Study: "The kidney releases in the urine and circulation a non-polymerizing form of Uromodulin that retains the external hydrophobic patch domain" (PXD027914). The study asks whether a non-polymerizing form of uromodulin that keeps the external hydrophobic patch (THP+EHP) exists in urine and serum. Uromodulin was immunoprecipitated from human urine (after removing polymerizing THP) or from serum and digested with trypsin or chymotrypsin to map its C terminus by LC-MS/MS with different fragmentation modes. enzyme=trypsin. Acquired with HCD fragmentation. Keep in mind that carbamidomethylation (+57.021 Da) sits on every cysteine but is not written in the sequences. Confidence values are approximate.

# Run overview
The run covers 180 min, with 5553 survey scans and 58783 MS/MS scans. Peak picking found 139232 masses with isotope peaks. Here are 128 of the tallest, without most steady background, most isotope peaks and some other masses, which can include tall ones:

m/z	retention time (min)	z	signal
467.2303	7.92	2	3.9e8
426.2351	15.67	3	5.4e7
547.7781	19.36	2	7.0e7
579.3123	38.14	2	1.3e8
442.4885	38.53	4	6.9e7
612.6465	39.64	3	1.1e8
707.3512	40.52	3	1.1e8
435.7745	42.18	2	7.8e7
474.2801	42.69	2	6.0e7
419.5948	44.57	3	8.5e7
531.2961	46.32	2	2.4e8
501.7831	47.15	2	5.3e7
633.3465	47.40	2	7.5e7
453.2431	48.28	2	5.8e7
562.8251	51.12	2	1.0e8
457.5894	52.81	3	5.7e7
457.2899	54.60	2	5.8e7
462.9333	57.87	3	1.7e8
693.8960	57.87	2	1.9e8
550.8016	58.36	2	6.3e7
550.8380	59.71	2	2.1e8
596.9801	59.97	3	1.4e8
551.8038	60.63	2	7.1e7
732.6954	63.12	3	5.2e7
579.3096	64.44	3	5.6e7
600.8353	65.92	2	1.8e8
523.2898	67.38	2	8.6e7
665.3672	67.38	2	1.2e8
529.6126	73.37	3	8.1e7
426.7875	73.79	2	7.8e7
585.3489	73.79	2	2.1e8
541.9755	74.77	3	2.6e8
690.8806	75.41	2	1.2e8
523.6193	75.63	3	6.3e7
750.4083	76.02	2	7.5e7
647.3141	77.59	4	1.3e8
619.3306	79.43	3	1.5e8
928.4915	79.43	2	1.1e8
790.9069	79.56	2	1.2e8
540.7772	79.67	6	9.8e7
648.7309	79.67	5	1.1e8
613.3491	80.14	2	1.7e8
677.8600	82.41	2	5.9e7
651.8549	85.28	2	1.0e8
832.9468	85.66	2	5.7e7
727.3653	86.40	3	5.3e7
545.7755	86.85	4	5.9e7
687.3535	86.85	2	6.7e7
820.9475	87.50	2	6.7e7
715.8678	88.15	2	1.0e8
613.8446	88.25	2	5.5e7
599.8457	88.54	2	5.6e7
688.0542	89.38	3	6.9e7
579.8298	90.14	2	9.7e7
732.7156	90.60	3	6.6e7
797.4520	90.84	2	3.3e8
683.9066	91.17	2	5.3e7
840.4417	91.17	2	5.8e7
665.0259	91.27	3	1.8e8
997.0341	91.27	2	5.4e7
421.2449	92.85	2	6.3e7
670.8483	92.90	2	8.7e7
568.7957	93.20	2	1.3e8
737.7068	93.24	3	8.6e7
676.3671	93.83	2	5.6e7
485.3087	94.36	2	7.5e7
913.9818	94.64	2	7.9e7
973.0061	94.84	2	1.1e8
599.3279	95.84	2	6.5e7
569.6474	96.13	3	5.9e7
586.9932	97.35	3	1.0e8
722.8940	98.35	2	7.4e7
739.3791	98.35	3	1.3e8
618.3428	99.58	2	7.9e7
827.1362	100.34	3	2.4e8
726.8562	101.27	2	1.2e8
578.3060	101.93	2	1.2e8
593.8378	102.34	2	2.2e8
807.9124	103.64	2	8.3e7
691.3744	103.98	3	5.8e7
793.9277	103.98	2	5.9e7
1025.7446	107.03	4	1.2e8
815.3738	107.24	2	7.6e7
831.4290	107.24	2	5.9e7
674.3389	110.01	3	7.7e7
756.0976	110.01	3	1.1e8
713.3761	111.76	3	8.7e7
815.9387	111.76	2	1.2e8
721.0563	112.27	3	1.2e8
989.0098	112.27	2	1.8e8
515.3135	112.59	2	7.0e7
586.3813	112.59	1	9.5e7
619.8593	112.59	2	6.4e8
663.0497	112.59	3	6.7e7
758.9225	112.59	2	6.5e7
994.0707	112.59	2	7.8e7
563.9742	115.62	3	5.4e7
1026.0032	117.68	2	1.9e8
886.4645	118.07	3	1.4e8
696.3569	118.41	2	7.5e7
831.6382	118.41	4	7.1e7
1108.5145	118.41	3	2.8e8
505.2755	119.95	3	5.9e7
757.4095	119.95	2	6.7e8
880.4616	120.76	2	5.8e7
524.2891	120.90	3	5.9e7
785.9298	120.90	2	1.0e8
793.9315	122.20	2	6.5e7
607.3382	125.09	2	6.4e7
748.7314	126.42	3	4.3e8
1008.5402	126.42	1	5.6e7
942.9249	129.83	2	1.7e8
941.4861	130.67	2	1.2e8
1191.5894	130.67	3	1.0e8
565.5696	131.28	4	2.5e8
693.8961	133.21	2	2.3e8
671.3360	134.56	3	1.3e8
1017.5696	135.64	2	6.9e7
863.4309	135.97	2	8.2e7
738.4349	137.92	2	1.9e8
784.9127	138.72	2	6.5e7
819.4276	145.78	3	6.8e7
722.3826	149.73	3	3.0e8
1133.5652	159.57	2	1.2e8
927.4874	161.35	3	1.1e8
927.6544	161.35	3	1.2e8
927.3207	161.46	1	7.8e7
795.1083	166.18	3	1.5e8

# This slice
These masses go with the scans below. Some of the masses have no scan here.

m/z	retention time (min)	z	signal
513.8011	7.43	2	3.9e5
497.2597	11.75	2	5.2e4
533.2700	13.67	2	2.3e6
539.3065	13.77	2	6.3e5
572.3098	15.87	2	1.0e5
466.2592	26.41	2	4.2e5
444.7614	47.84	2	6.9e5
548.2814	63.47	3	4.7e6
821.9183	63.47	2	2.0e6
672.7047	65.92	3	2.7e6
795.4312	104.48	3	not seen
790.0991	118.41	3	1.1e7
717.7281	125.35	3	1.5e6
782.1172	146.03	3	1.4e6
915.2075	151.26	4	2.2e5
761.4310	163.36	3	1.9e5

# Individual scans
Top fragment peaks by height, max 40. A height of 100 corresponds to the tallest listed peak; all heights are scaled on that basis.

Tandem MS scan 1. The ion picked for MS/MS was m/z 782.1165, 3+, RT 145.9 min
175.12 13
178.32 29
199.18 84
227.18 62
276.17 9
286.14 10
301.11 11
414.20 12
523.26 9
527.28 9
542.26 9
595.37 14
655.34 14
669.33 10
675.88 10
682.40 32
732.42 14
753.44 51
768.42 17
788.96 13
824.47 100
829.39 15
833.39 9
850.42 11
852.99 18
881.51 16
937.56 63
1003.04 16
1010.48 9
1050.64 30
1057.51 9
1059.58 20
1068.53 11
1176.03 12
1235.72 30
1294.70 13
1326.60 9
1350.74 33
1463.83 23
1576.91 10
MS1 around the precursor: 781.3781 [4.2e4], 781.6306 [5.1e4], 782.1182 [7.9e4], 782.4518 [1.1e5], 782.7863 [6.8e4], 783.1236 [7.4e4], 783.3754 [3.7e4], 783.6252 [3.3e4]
Marked peaks: y1 +R = 175.12, y5 = 595.37, y6 +S = 682.40, y7 +A = 753.44, y8 +A = 824.47, y9 +L = 937.56, y10 +L = 1050.64, y12 +GQ = 1235.72, y13 +D = 1350.74, y13(2+) = 675.88, y14 +L = 1463.83, y14(2+) = 732.42, y15 +L = 1576.91, y15(2+) = 788.96, y17(2+) +GA = 852.99, y20(2+) +GDQ = 1003.04, y21(2+) +L = 1059.58, b2 +LI = 227.18, b8 = 768.42, b9 +L = 881.51, b13 = 1294.70, a2 = 199.18, internal-LGD = 286.14, internal-GDQ = 301.11, internal-LGDQ = 414.20
Top candidate: LILGDQGALLDGQLLAASGHLIR
ID confidence: almost certain, 99%

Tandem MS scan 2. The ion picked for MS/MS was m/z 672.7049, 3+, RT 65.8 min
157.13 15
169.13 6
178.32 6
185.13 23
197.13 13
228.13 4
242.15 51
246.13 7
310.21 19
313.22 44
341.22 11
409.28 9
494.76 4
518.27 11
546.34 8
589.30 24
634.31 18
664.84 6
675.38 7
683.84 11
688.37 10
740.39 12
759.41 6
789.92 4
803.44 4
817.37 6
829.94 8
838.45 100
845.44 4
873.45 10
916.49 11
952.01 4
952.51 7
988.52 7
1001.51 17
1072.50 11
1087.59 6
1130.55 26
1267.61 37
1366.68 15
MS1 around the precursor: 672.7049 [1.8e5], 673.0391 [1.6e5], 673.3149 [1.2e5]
Marked peaks: y5 = 518.27, y6 +A = 589.30, y7 +V = 688.37, y8 +A = 759.41, y9 +N = 873.45, y10 +Q = 1001.51, y11 +E = 1130.55, y12 +H = 1267.61, y12(2+) = 634.31, y13 +V = 1366.68, y13(2+) = 683.84, y14(2+) +I = 740.39, y15(2+) +V = 789.92, y16(2+) +P = 838.45, y18(2+) +GV = 916.49, y19(2+) +A = 952.01, b2 +LA = 185.13, b3 +G = 242.15, b4 +V = 341.22, y16-17(2+) = 829.94, a2 = 157.13, a4 = 313.22, internal-VP-28 = 169.13, internal-VP = 197.13, internal-AGV = 228.13, internal-PVI = 310.21, internal-VPVI = 409.28, internal-PVIVH = 546.34, internal-PVIVHE = 675.38, y19(2+) isotope = 952.51
Top candidate: LAGVPVIVHEQNAVAGTANR
ID confidence: almost certain, 99%

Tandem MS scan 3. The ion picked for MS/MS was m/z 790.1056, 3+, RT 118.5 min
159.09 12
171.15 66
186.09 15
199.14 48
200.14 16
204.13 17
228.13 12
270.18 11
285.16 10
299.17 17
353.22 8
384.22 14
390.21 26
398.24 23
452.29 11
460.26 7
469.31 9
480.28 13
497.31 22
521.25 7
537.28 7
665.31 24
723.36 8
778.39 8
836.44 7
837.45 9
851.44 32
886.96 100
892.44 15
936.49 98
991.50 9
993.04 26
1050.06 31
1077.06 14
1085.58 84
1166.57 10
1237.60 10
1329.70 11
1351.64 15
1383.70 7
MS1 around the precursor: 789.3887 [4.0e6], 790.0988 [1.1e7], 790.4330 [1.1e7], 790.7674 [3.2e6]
Marked peaks: y2 +GK = 204.13, y3 +W = 390.21, y4 +M = 521.25, y6 +GS = 665.31, y7 +I = 778.39, y8 +N = 892.44, y9 +V = 991.50, y13 = 1329.70, y16(2+) +SER = 851.44, y17(2+) +A = 886.96, y18(2+) +V = 936.49, y19(2+) +L = 993.04, y20(2+) +N = 1050.06, y21(2+) +A = 1085.58, b2 +VV = 199.14, b3 +A = 270.18, b4 +N = 384.22, b5 +L = 497.31, y21-17(2+) = 1077.06, b5-17 = 480.28, a2 = 171.15, a5 = 469.31, internal-AN = 186.09, internal-NL-28 = 200.14, internal-NL = 228.13, internal-VAN = 285.16, internal-ANL = 299.17, internal-VANL = 398.24, immonium W = 159.09
Top candidate: VVANLVASERPGAIVNIGSMWGK
ID confidence: highly likely, 90%

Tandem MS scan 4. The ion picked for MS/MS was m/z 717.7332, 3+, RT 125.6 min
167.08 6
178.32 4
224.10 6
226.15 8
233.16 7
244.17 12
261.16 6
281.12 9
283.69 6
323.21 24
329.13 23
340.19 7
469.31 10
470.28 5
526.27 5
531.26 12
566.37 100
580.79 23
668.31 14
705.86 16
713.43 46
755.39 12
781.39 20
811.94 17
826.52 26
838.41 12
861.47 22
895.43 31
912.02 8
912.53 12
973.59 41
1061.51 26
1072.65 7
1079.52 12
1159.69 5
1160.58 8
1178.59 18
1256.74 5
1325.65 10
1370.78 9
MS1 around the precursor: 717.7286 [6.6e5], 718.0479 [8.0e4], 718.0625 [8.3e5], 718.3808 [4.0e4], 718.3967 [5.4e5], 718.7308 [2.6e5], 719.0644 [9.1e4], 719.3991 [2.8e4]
Marked peaks: nothing assigned
Top candidate: unidentified

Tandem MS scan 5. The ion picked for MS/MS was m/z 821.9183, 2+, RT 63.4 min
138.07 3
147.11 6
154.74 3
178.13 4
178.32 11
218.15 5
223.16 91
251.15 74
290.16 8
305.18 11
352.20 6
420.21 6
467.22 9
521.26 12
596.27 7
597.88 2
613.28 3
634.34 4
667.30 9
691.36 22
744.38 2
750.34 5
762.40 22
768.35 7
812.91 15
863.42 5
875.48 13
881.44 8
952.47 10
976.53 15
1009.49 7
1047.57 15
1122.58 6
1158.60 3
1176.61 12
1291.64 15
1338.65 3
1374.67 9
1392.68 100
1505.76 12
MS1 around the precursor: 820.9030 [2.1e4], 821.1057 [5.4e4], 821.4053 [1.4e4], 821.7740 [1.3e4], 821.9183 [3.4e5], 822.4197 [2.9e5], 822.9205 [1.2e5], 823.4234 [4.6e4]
Marked peaks: y1 +K = 147.11, y2 +A = 218.15, y3 +S = 305.18, y4 +D = 420.21, y5 +T = 521.26, y6 +L = 634.34, y7 +G = 691.36, y8 +A = 762.40, y9 +L = 875.48, y10 +T = 976.53, y11 +A = 1047.57, y12 +E = 1176.61, y13 +D = 1291.64, y14 +T = 1392.68, y15 +I = 1505.76, b2 +HI = 251.15, b3 +T = 352.20, b4 +D = 467.22, b5 +E = 596.27, b6 +A = 667.30, b7 +T = 768.35, b8 +L = 881.44, b9 +A = 952.47, b10 +G = 1009.49, b11 +L = 1122.58, b13 +TD = 1338.65, y8-18 = 744.38, y12-18 = 1158.60, y14-18 = 1374.67, b7-18 = 750.34, b8-18 = 863.42, a2 = 223.16, prec-18(2+) = 812.91
Top candidate: HITDEATLAGLTDSAK
ID confidence: almost certain, 99%

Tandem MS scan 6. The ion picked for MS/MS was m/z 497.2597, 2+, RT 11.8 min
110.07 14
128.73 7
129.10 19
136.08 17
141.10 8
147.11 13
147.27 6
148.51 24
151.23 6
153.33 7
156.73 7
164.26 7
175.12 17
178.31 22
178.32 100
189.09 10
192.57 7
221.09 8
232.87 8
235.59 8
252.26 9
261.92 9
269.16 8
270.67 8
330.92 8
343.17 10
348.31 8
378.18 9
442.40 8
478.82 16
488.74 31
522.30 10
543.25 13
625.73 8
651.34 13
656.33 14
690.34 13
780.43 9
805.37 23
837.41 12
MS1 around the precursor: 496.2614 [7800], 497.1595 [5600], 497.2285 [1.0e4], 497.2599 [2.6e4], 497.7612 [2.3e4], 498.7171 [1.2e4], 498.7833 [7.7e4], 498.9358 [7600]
Marked peaks: y1 +R = 175.12, y4 +ALY = 522.30, y5 +E = 651.34, y7 +AD = 837.41, b3 +RAD = 343.17, b5 +EA = 543.25, b6 +L = 656.33, prec-17(2+) = 488.74, immonium Y = 136.08
Top candidate: RADEALYR
ID confidence: almost certain, 99%

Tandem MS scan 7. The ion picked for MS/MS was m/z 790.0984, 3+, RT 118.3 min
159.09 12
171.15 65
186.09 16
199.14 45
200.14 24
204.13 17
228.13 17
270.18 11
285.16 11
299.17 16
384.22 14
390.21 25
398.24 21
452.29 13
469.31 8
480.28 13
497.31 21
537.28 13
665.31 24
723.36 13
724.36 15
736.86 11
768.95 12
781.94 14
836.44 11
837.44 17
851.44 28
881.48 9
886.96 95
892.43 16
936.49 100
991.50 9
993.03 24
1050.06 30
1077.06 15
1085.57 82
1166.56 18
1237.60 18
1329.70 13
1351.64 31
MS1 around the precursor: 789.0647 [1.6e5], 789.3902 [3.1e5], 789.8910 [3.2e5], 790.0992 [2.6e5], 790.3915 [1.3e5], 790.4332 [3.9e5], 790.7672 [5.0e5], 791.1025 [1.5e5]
The same precursor as scan 3 and at about the same time. The peaks in common include that scan's y9, y13, y16(2+), y17(2+), y18(2+), y19(2+), y20(2+) and y21(2+).
Marked peaks: y2 +GK = 204.13, y3 +W = 390.21, y6 +GSM = 665.31, y8 +NI = 892.43, y9 +V = 991.50, y13 = 1329.70, y16(2+) +SER = 851.44, y17(2+) +A = 886.96, y18(2+) +V = 936.49, y19(2+) +L = 993.03, y20(2+) +N = 1050.06, y21(2+) +A = 1085.57, b2 +VV = 199.14, b3 +A = 270.18, b4 +N = 384.22, b5 +L = 497.31, y21-17(2+) = 1077.06, b5-17 = 480.28, a2 = 171.15, a5 = 469.31, internal-AN = 186.09, internal-NL-28 = 200.14, internal-NL = 228.13, internal-VAN = 285.16, internal-ANL = 299.17, internal-VANL = 398.24, immonium W = 159.09
Top candidate: VVANLVASERPGAIVNIGSMWGK
ID confidence: almost certain, 99%

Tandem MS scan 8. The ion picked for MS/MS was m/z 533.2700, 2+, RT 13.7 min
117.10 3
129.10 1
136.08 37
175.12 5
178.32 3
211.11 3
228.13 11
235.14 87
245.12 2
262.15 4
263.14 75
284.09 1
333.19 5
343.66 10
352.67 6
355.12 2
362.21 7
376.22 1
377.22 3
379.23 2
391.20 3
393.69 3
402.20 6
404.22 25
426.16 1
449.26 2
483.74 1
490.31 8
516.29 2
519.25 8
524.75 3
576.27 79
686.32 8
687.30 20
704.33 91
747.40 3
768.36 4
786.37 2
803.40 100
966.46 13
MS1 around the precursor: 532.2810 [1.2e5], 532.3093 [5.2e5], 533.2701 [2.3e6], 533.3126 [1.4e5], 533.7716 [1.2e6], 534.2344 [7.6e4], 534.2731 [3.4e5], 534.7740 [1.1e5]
Marked peaks: y1 +R = 175.12, y2 +S = 262.15, y3 +A = 333.19, y4 +A = 404.22, y5 +D = 519.25, y6 +G = 576.27, y7 +Q = 704.33, y7(2+) = 352.67, y8 +V = 803.40, y8(2+) = 402.20, y9 +Y = 966.46, y9(2+) = 483.74, b2 +VY = 263.14, b3 +V = 362.21, y7-18 = 686.32, y7-17 = 687.30, y7-18(2+) = 343.66, y8-17(2+) = 393.69, b8-18 = 786.37, a2 = 235.14, prec-17(2+) = 524.75, internal-VQ = 228.13, internal-YVQ = 391.20, immonium Y = 136.08
Top candidate: VYVQGDAASR
ID confidence: almost certain, 99%

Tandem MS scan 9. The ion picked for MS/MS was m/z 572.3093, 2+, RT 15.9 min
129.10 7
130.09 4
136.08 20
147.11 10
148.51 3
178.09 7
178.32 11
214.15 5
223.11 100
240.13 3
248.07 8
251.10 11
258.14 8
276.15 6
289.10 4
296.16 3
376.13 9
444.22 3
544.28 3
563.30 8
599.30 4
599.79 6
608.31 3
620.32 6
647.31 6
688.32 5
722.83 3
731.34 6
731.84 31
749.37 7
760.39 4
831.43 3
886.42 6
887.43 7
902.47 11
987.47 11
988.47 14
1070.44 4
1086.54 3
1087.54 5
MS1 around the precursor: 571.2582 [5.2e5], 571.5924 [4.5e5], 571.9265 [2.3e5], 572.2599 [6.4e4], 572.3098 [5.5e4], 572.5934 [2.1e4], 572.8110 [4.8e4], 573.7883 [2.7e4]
Marked peaks: y1 +K = 147.11, y6 = 647.31, y7 +L = 760.39, y8 +A = 831.43, y9 +A = 902.47, y1-18 = 129.10, y1-17 = 130.09, b3-17 = 296.16, a2 = 214.15, prec-18(2+) = 563.30
Top candidate: QIAALNNNASK
ID confidence: about even, 45%
Competing matches: QIAAINNNASK, about even, 45%
These differ only by I and L, which have the same mass.

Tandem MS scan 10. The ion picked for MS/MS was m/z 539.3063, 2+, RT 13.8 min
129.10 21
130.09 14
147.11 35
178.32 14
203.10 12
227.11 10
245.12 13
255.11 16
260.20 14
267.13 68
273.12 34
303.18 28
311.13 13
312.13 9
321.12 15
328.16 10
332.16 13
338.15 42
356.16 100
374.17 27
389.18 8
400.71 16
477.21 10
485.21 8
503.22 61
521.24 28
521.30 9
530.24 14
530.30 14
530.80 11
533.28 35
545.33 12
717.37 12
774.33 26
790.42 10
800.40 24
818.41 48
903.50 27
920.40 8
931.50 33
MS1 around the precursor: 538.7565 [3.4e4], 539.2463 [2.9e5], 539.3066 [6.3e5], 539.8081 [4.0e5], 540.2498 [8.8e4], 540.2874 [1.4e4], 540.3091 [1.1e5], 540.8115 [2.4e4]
Marked peaks: y1 +K = 147.11, y2 +I = 260.20, y5 +PST = 545.33, b4 = 533.28, b6 +PS = 717.37, b7 +T = 818.41, b8 +I = 931.50, y1-18 = 129.10, y1-17 = 130.09, b7-18 = 800.40, b7-18(2+) = 400.71, a7 = 790.42, a8 = 903.50, prec-18(2+) = 530.30, prec-17(2+) = 530.80
Top candidate: RTFQPSTIK
ID confidence: almost certain, 99%

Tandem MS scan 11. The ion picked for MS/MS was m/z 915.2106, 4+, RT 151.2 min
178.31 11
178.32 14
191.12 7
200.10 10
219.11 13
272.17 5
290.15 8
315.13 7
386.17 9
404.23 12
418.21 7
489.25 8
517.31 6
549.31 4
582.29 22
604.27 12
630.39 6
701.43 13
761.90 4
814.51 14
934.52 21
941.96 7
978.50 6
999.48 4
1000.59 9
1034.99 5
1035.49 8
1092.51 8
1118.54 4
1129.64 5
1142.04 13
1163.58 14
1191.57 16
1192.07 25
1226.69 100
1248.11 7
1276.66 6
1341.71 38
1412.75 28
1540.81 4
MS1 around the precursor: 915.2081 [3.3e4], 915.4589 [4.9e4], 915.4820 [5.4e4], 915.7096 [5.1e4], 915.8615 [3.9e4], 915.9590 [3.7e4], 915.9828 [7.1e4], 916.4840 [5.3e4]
Marked peaks: y16(2+) = 941.96, y17(2+) +D = 999.48, y18(2+) +A = 1034.99, y19(2+) +D = 1092.51, y20(2+) +V = 1142.04, y21(2+) +V = 1191.57, y22(2+) +I = 1248.11, b5 = 549.31, b10 = 978.50, b12 +NA = 1163.58, b12(2+) = 582.29, b13 +I = 1276.66, internal-ENA = 315.13, y18(2+) isotope = 1035.49, y21(2+) isotope = 1192.07
Top candidate: HNLALGGSVENAIVVDADGVLNEDGLRYEDEFVK
ID confidence: highly likely, 90%

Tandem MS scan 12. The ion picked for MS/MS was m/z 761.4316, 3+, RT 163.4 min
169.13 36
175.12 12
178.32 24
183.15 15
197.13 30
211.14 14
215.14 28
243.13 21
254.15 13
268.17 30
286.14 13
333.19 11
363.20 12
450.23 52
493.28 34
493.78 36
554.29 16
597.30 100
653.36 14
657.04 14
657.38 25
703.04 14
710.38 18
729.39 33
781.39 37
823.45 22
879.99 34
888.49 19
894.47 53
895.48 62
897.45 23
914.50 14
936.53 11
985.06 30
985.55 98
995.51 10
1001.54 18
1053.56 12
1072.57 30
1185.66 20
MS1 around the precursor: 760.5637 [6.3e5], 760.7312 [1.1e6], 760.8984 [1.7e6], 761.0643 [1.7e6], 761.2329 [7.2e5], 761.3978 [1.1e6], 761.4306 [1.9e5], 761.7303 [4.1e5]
Marked peaks: y1 +R = 175.12, y6 = 729.39, y8 +GK = 914.50, y9 +S = 1001.54, y10 +A = 1072.57, y11 +L = 1185.66, y15(2+) = 823.45, y16(2+) +L = 879.99, y17(2+) +L = 936.53, y18(2+) +P = 985.06, y18(3+) = 657.04, b2 +EL = 243.13, a2 = 215.14, y18(3+) isotope = 657.38
Top candidate: ELAPLLEAFLLASGKPQSLER
ID confidence: almost certain, 99%

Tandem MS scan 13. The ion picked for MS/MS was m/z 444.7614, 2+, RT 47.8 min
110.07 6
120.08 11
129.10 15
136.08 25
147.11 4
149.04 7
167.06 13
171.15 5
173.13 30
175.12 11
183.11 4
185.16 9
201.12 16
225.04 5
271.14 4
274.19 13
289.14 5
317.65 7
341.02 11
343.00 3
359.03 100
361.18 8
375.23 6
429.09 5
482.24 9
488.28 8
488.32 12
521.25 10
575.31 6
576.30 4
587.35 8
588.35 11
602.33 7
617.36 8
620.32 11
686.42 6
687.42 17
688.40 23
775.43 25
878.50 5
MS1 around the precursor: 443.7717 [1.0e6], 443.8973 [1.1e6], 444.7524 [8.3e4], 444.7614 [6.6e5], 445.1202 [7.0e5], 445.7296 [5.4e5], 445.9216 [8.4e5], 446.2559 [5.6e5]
Marked peaks: y1 +R = 175.12, y3 +IS = 375.23, y4 +L = 488.32, y5 +E = 617.36, y6 +A = 688.40, b2 +VT = 201.12, b2-18 = 183.11, a2 = 173.13
Top candidate: VTAELISR
ID confidence: about even, 50%
Competing matches: VTAELLSR, about even, 50%
These differ only by I and L, which have the same mass.

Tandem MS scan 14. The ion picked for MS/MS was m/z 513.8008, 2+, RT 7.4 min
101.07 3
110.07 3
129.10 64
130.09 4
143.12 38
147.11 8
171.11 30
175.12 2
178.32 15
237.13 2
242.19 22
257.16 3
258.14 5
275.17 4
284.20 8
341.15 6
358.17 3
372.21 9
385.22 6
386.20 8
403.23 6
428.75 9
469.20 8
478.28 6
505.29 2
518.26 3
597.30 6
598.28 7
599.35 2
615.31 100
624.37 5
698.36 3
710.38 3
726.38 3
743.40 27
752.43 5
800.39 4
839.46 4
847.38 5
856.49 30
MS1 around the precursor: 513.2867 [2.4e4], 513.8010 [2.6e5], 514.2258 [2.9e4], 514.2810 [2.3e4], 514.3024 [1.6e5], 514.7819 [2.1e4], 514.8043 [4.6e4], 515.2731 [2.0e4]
Marked peaks: y1 +K = 147.11, y2 +Q = 275.17, y3 +Q = 403.23, y4 +D = 518.26, y5 +P = 615.31, y6 +K = 743.40, y6(2+) = 372.21, y7 +L = 856.49, y7(2+) = 428.75, b2 +GL = 171.11, b3 +L = 284.20, b6 +KPD = 624.37, b7 +Q = 752.43, y1-18 = 129.10, y1-17 = 130.09, y2-18 = 257.16, y2-17 = 258.14, y3-18 = 385.22, y3-17 = 386.20, y5-18 = 597.30, y5-17 = 598.28, y6-17 = 726.38, y7-17 = 839.46, a2 = 143.12, prec-17(2+) = 505.29, internal-LK = 242.19, internal-PDQ = 341.15, internal-PDQQ = 469.20, immonium Q = 101.07
Top candidate: GLLKPDQQK
ID confidence: more likely than not, 70%
Competing matches: AVLKPDQQK, less likely, 20%
The evidence is split between these peptides.

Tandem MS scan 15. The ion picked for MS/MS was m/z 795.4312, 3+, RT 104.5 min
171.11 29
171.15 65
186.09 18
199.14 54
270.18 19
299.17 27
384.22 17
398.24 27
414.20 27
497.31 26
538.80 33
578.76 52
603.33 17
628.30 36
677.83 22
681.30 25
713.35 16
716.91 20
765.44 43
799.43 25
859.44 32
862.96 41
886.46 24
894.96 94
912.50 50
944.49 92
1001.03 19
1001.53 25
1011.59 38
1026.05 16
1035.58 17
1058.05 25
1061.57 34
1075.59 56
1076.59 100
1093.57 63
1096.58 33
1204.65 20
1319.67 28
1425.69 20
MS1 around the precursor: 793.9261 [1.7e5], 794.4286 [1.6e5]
Against scan 3, the neutral mass is about 15.98 Da heavier. The peaks in common include scan 3's b2, b3, b4 and b5. Moved by the same mass, divided by the ion's charge: scan 3's y16(2+) to 859.44, y17(2+) to 894.96, y18(2+) to 944.49, y19(2+) to 1001.03, y20(2+) to 1058.05.
Marked peaks: y6 = 681.30, y16(2+) = 859.44, y17(2+) +A = 894.96, y18(2+) +V = 944.49, y19(2+) +L = 1001.03, y20(2+) +N = 1058.05, y21(2+) +A = 1093.57, b2 +VV = 199.14, b3 +A = 270.18, b4 +N = 384.22, b5 +L = 497.31, y17-64(2+) = 862.96, y18-64(2+) = 912.50, y20-64(2+) = 1026.05, y21-64(2+) = 1061.57, a2 = 171.15, internal-ANL = 299.17, internal-VANL = 398.24, y19(2+) isotope = 1001.53
Top candidate: VVANLVASERPGAIVNIGSM[+15.9949]WGK
ID confidence: highly likely, 90%

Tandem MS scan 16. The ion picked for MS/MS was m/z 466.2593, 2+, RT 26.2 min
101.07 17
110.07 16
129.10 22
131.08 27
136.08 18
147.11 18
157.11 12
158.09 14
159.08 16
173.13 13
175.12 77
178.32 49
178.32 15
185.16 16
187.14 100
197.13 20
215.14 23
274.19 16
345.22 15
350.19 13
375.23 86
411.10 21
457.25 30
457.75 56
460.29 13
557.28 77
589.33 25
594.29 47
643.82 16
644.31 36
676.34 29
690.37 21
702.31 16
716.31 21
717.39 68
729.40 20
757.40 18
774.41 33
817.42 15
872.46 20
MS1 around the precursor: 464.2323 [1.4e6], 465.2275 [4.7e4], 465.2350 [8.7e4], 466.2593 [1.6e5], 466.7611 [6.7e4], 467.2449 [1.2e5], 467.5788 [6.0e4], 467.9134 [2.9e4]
Marked peaks: y1 +R = 175.12, y3 +SI = 375.23, y5 +WD = 676.34, b4 = 557.28, b5 +S = 644.31, b6 +I = 757.40, y1-18 = 157.11, y1-17 = 158.09, a6 = 729.40, prec-18(2+) = 457.25, prec-17(2+) = 457.75
Top candidate: RVWDSIR
ID confidence: almost certain, 98%

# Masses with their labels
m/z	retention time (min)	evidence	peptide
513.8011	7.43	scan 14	GLLKPDQQK (uncertain)
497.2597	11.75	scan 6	RADEALYR
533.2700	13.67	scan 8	VYVQGDAASR
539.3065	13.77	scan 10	RTFQPSTIK
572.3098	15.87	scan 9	QIAALNNNASK (I or L uncertain)
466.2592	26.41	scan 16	RVWDSIR
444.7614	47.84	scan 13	VTAELISR (I or L uncertain)
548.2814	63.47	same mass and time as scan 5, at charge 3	HITDEATLAGLTDSAK
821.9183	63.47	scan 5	HITDEATLAGLTDSAK
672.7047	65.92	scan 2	LAGVPVIVHEQNAVAGTANR
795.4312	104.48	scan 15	VVANLVASERPGAIVNIGSM[+15.9949]WGK
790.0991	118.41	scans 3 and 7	VVANLVASERPGAIVNIGSMWGK
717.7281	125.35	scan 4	unassigned
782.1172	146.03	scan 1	LILGDQGALLDGQLLAASGHLIR
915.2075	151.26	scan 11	HNLALGGSVENAIVVDADGVLNEDGLRYEDEFVK
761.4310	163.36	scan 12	ELAPLLEAFLLASGKPQSLER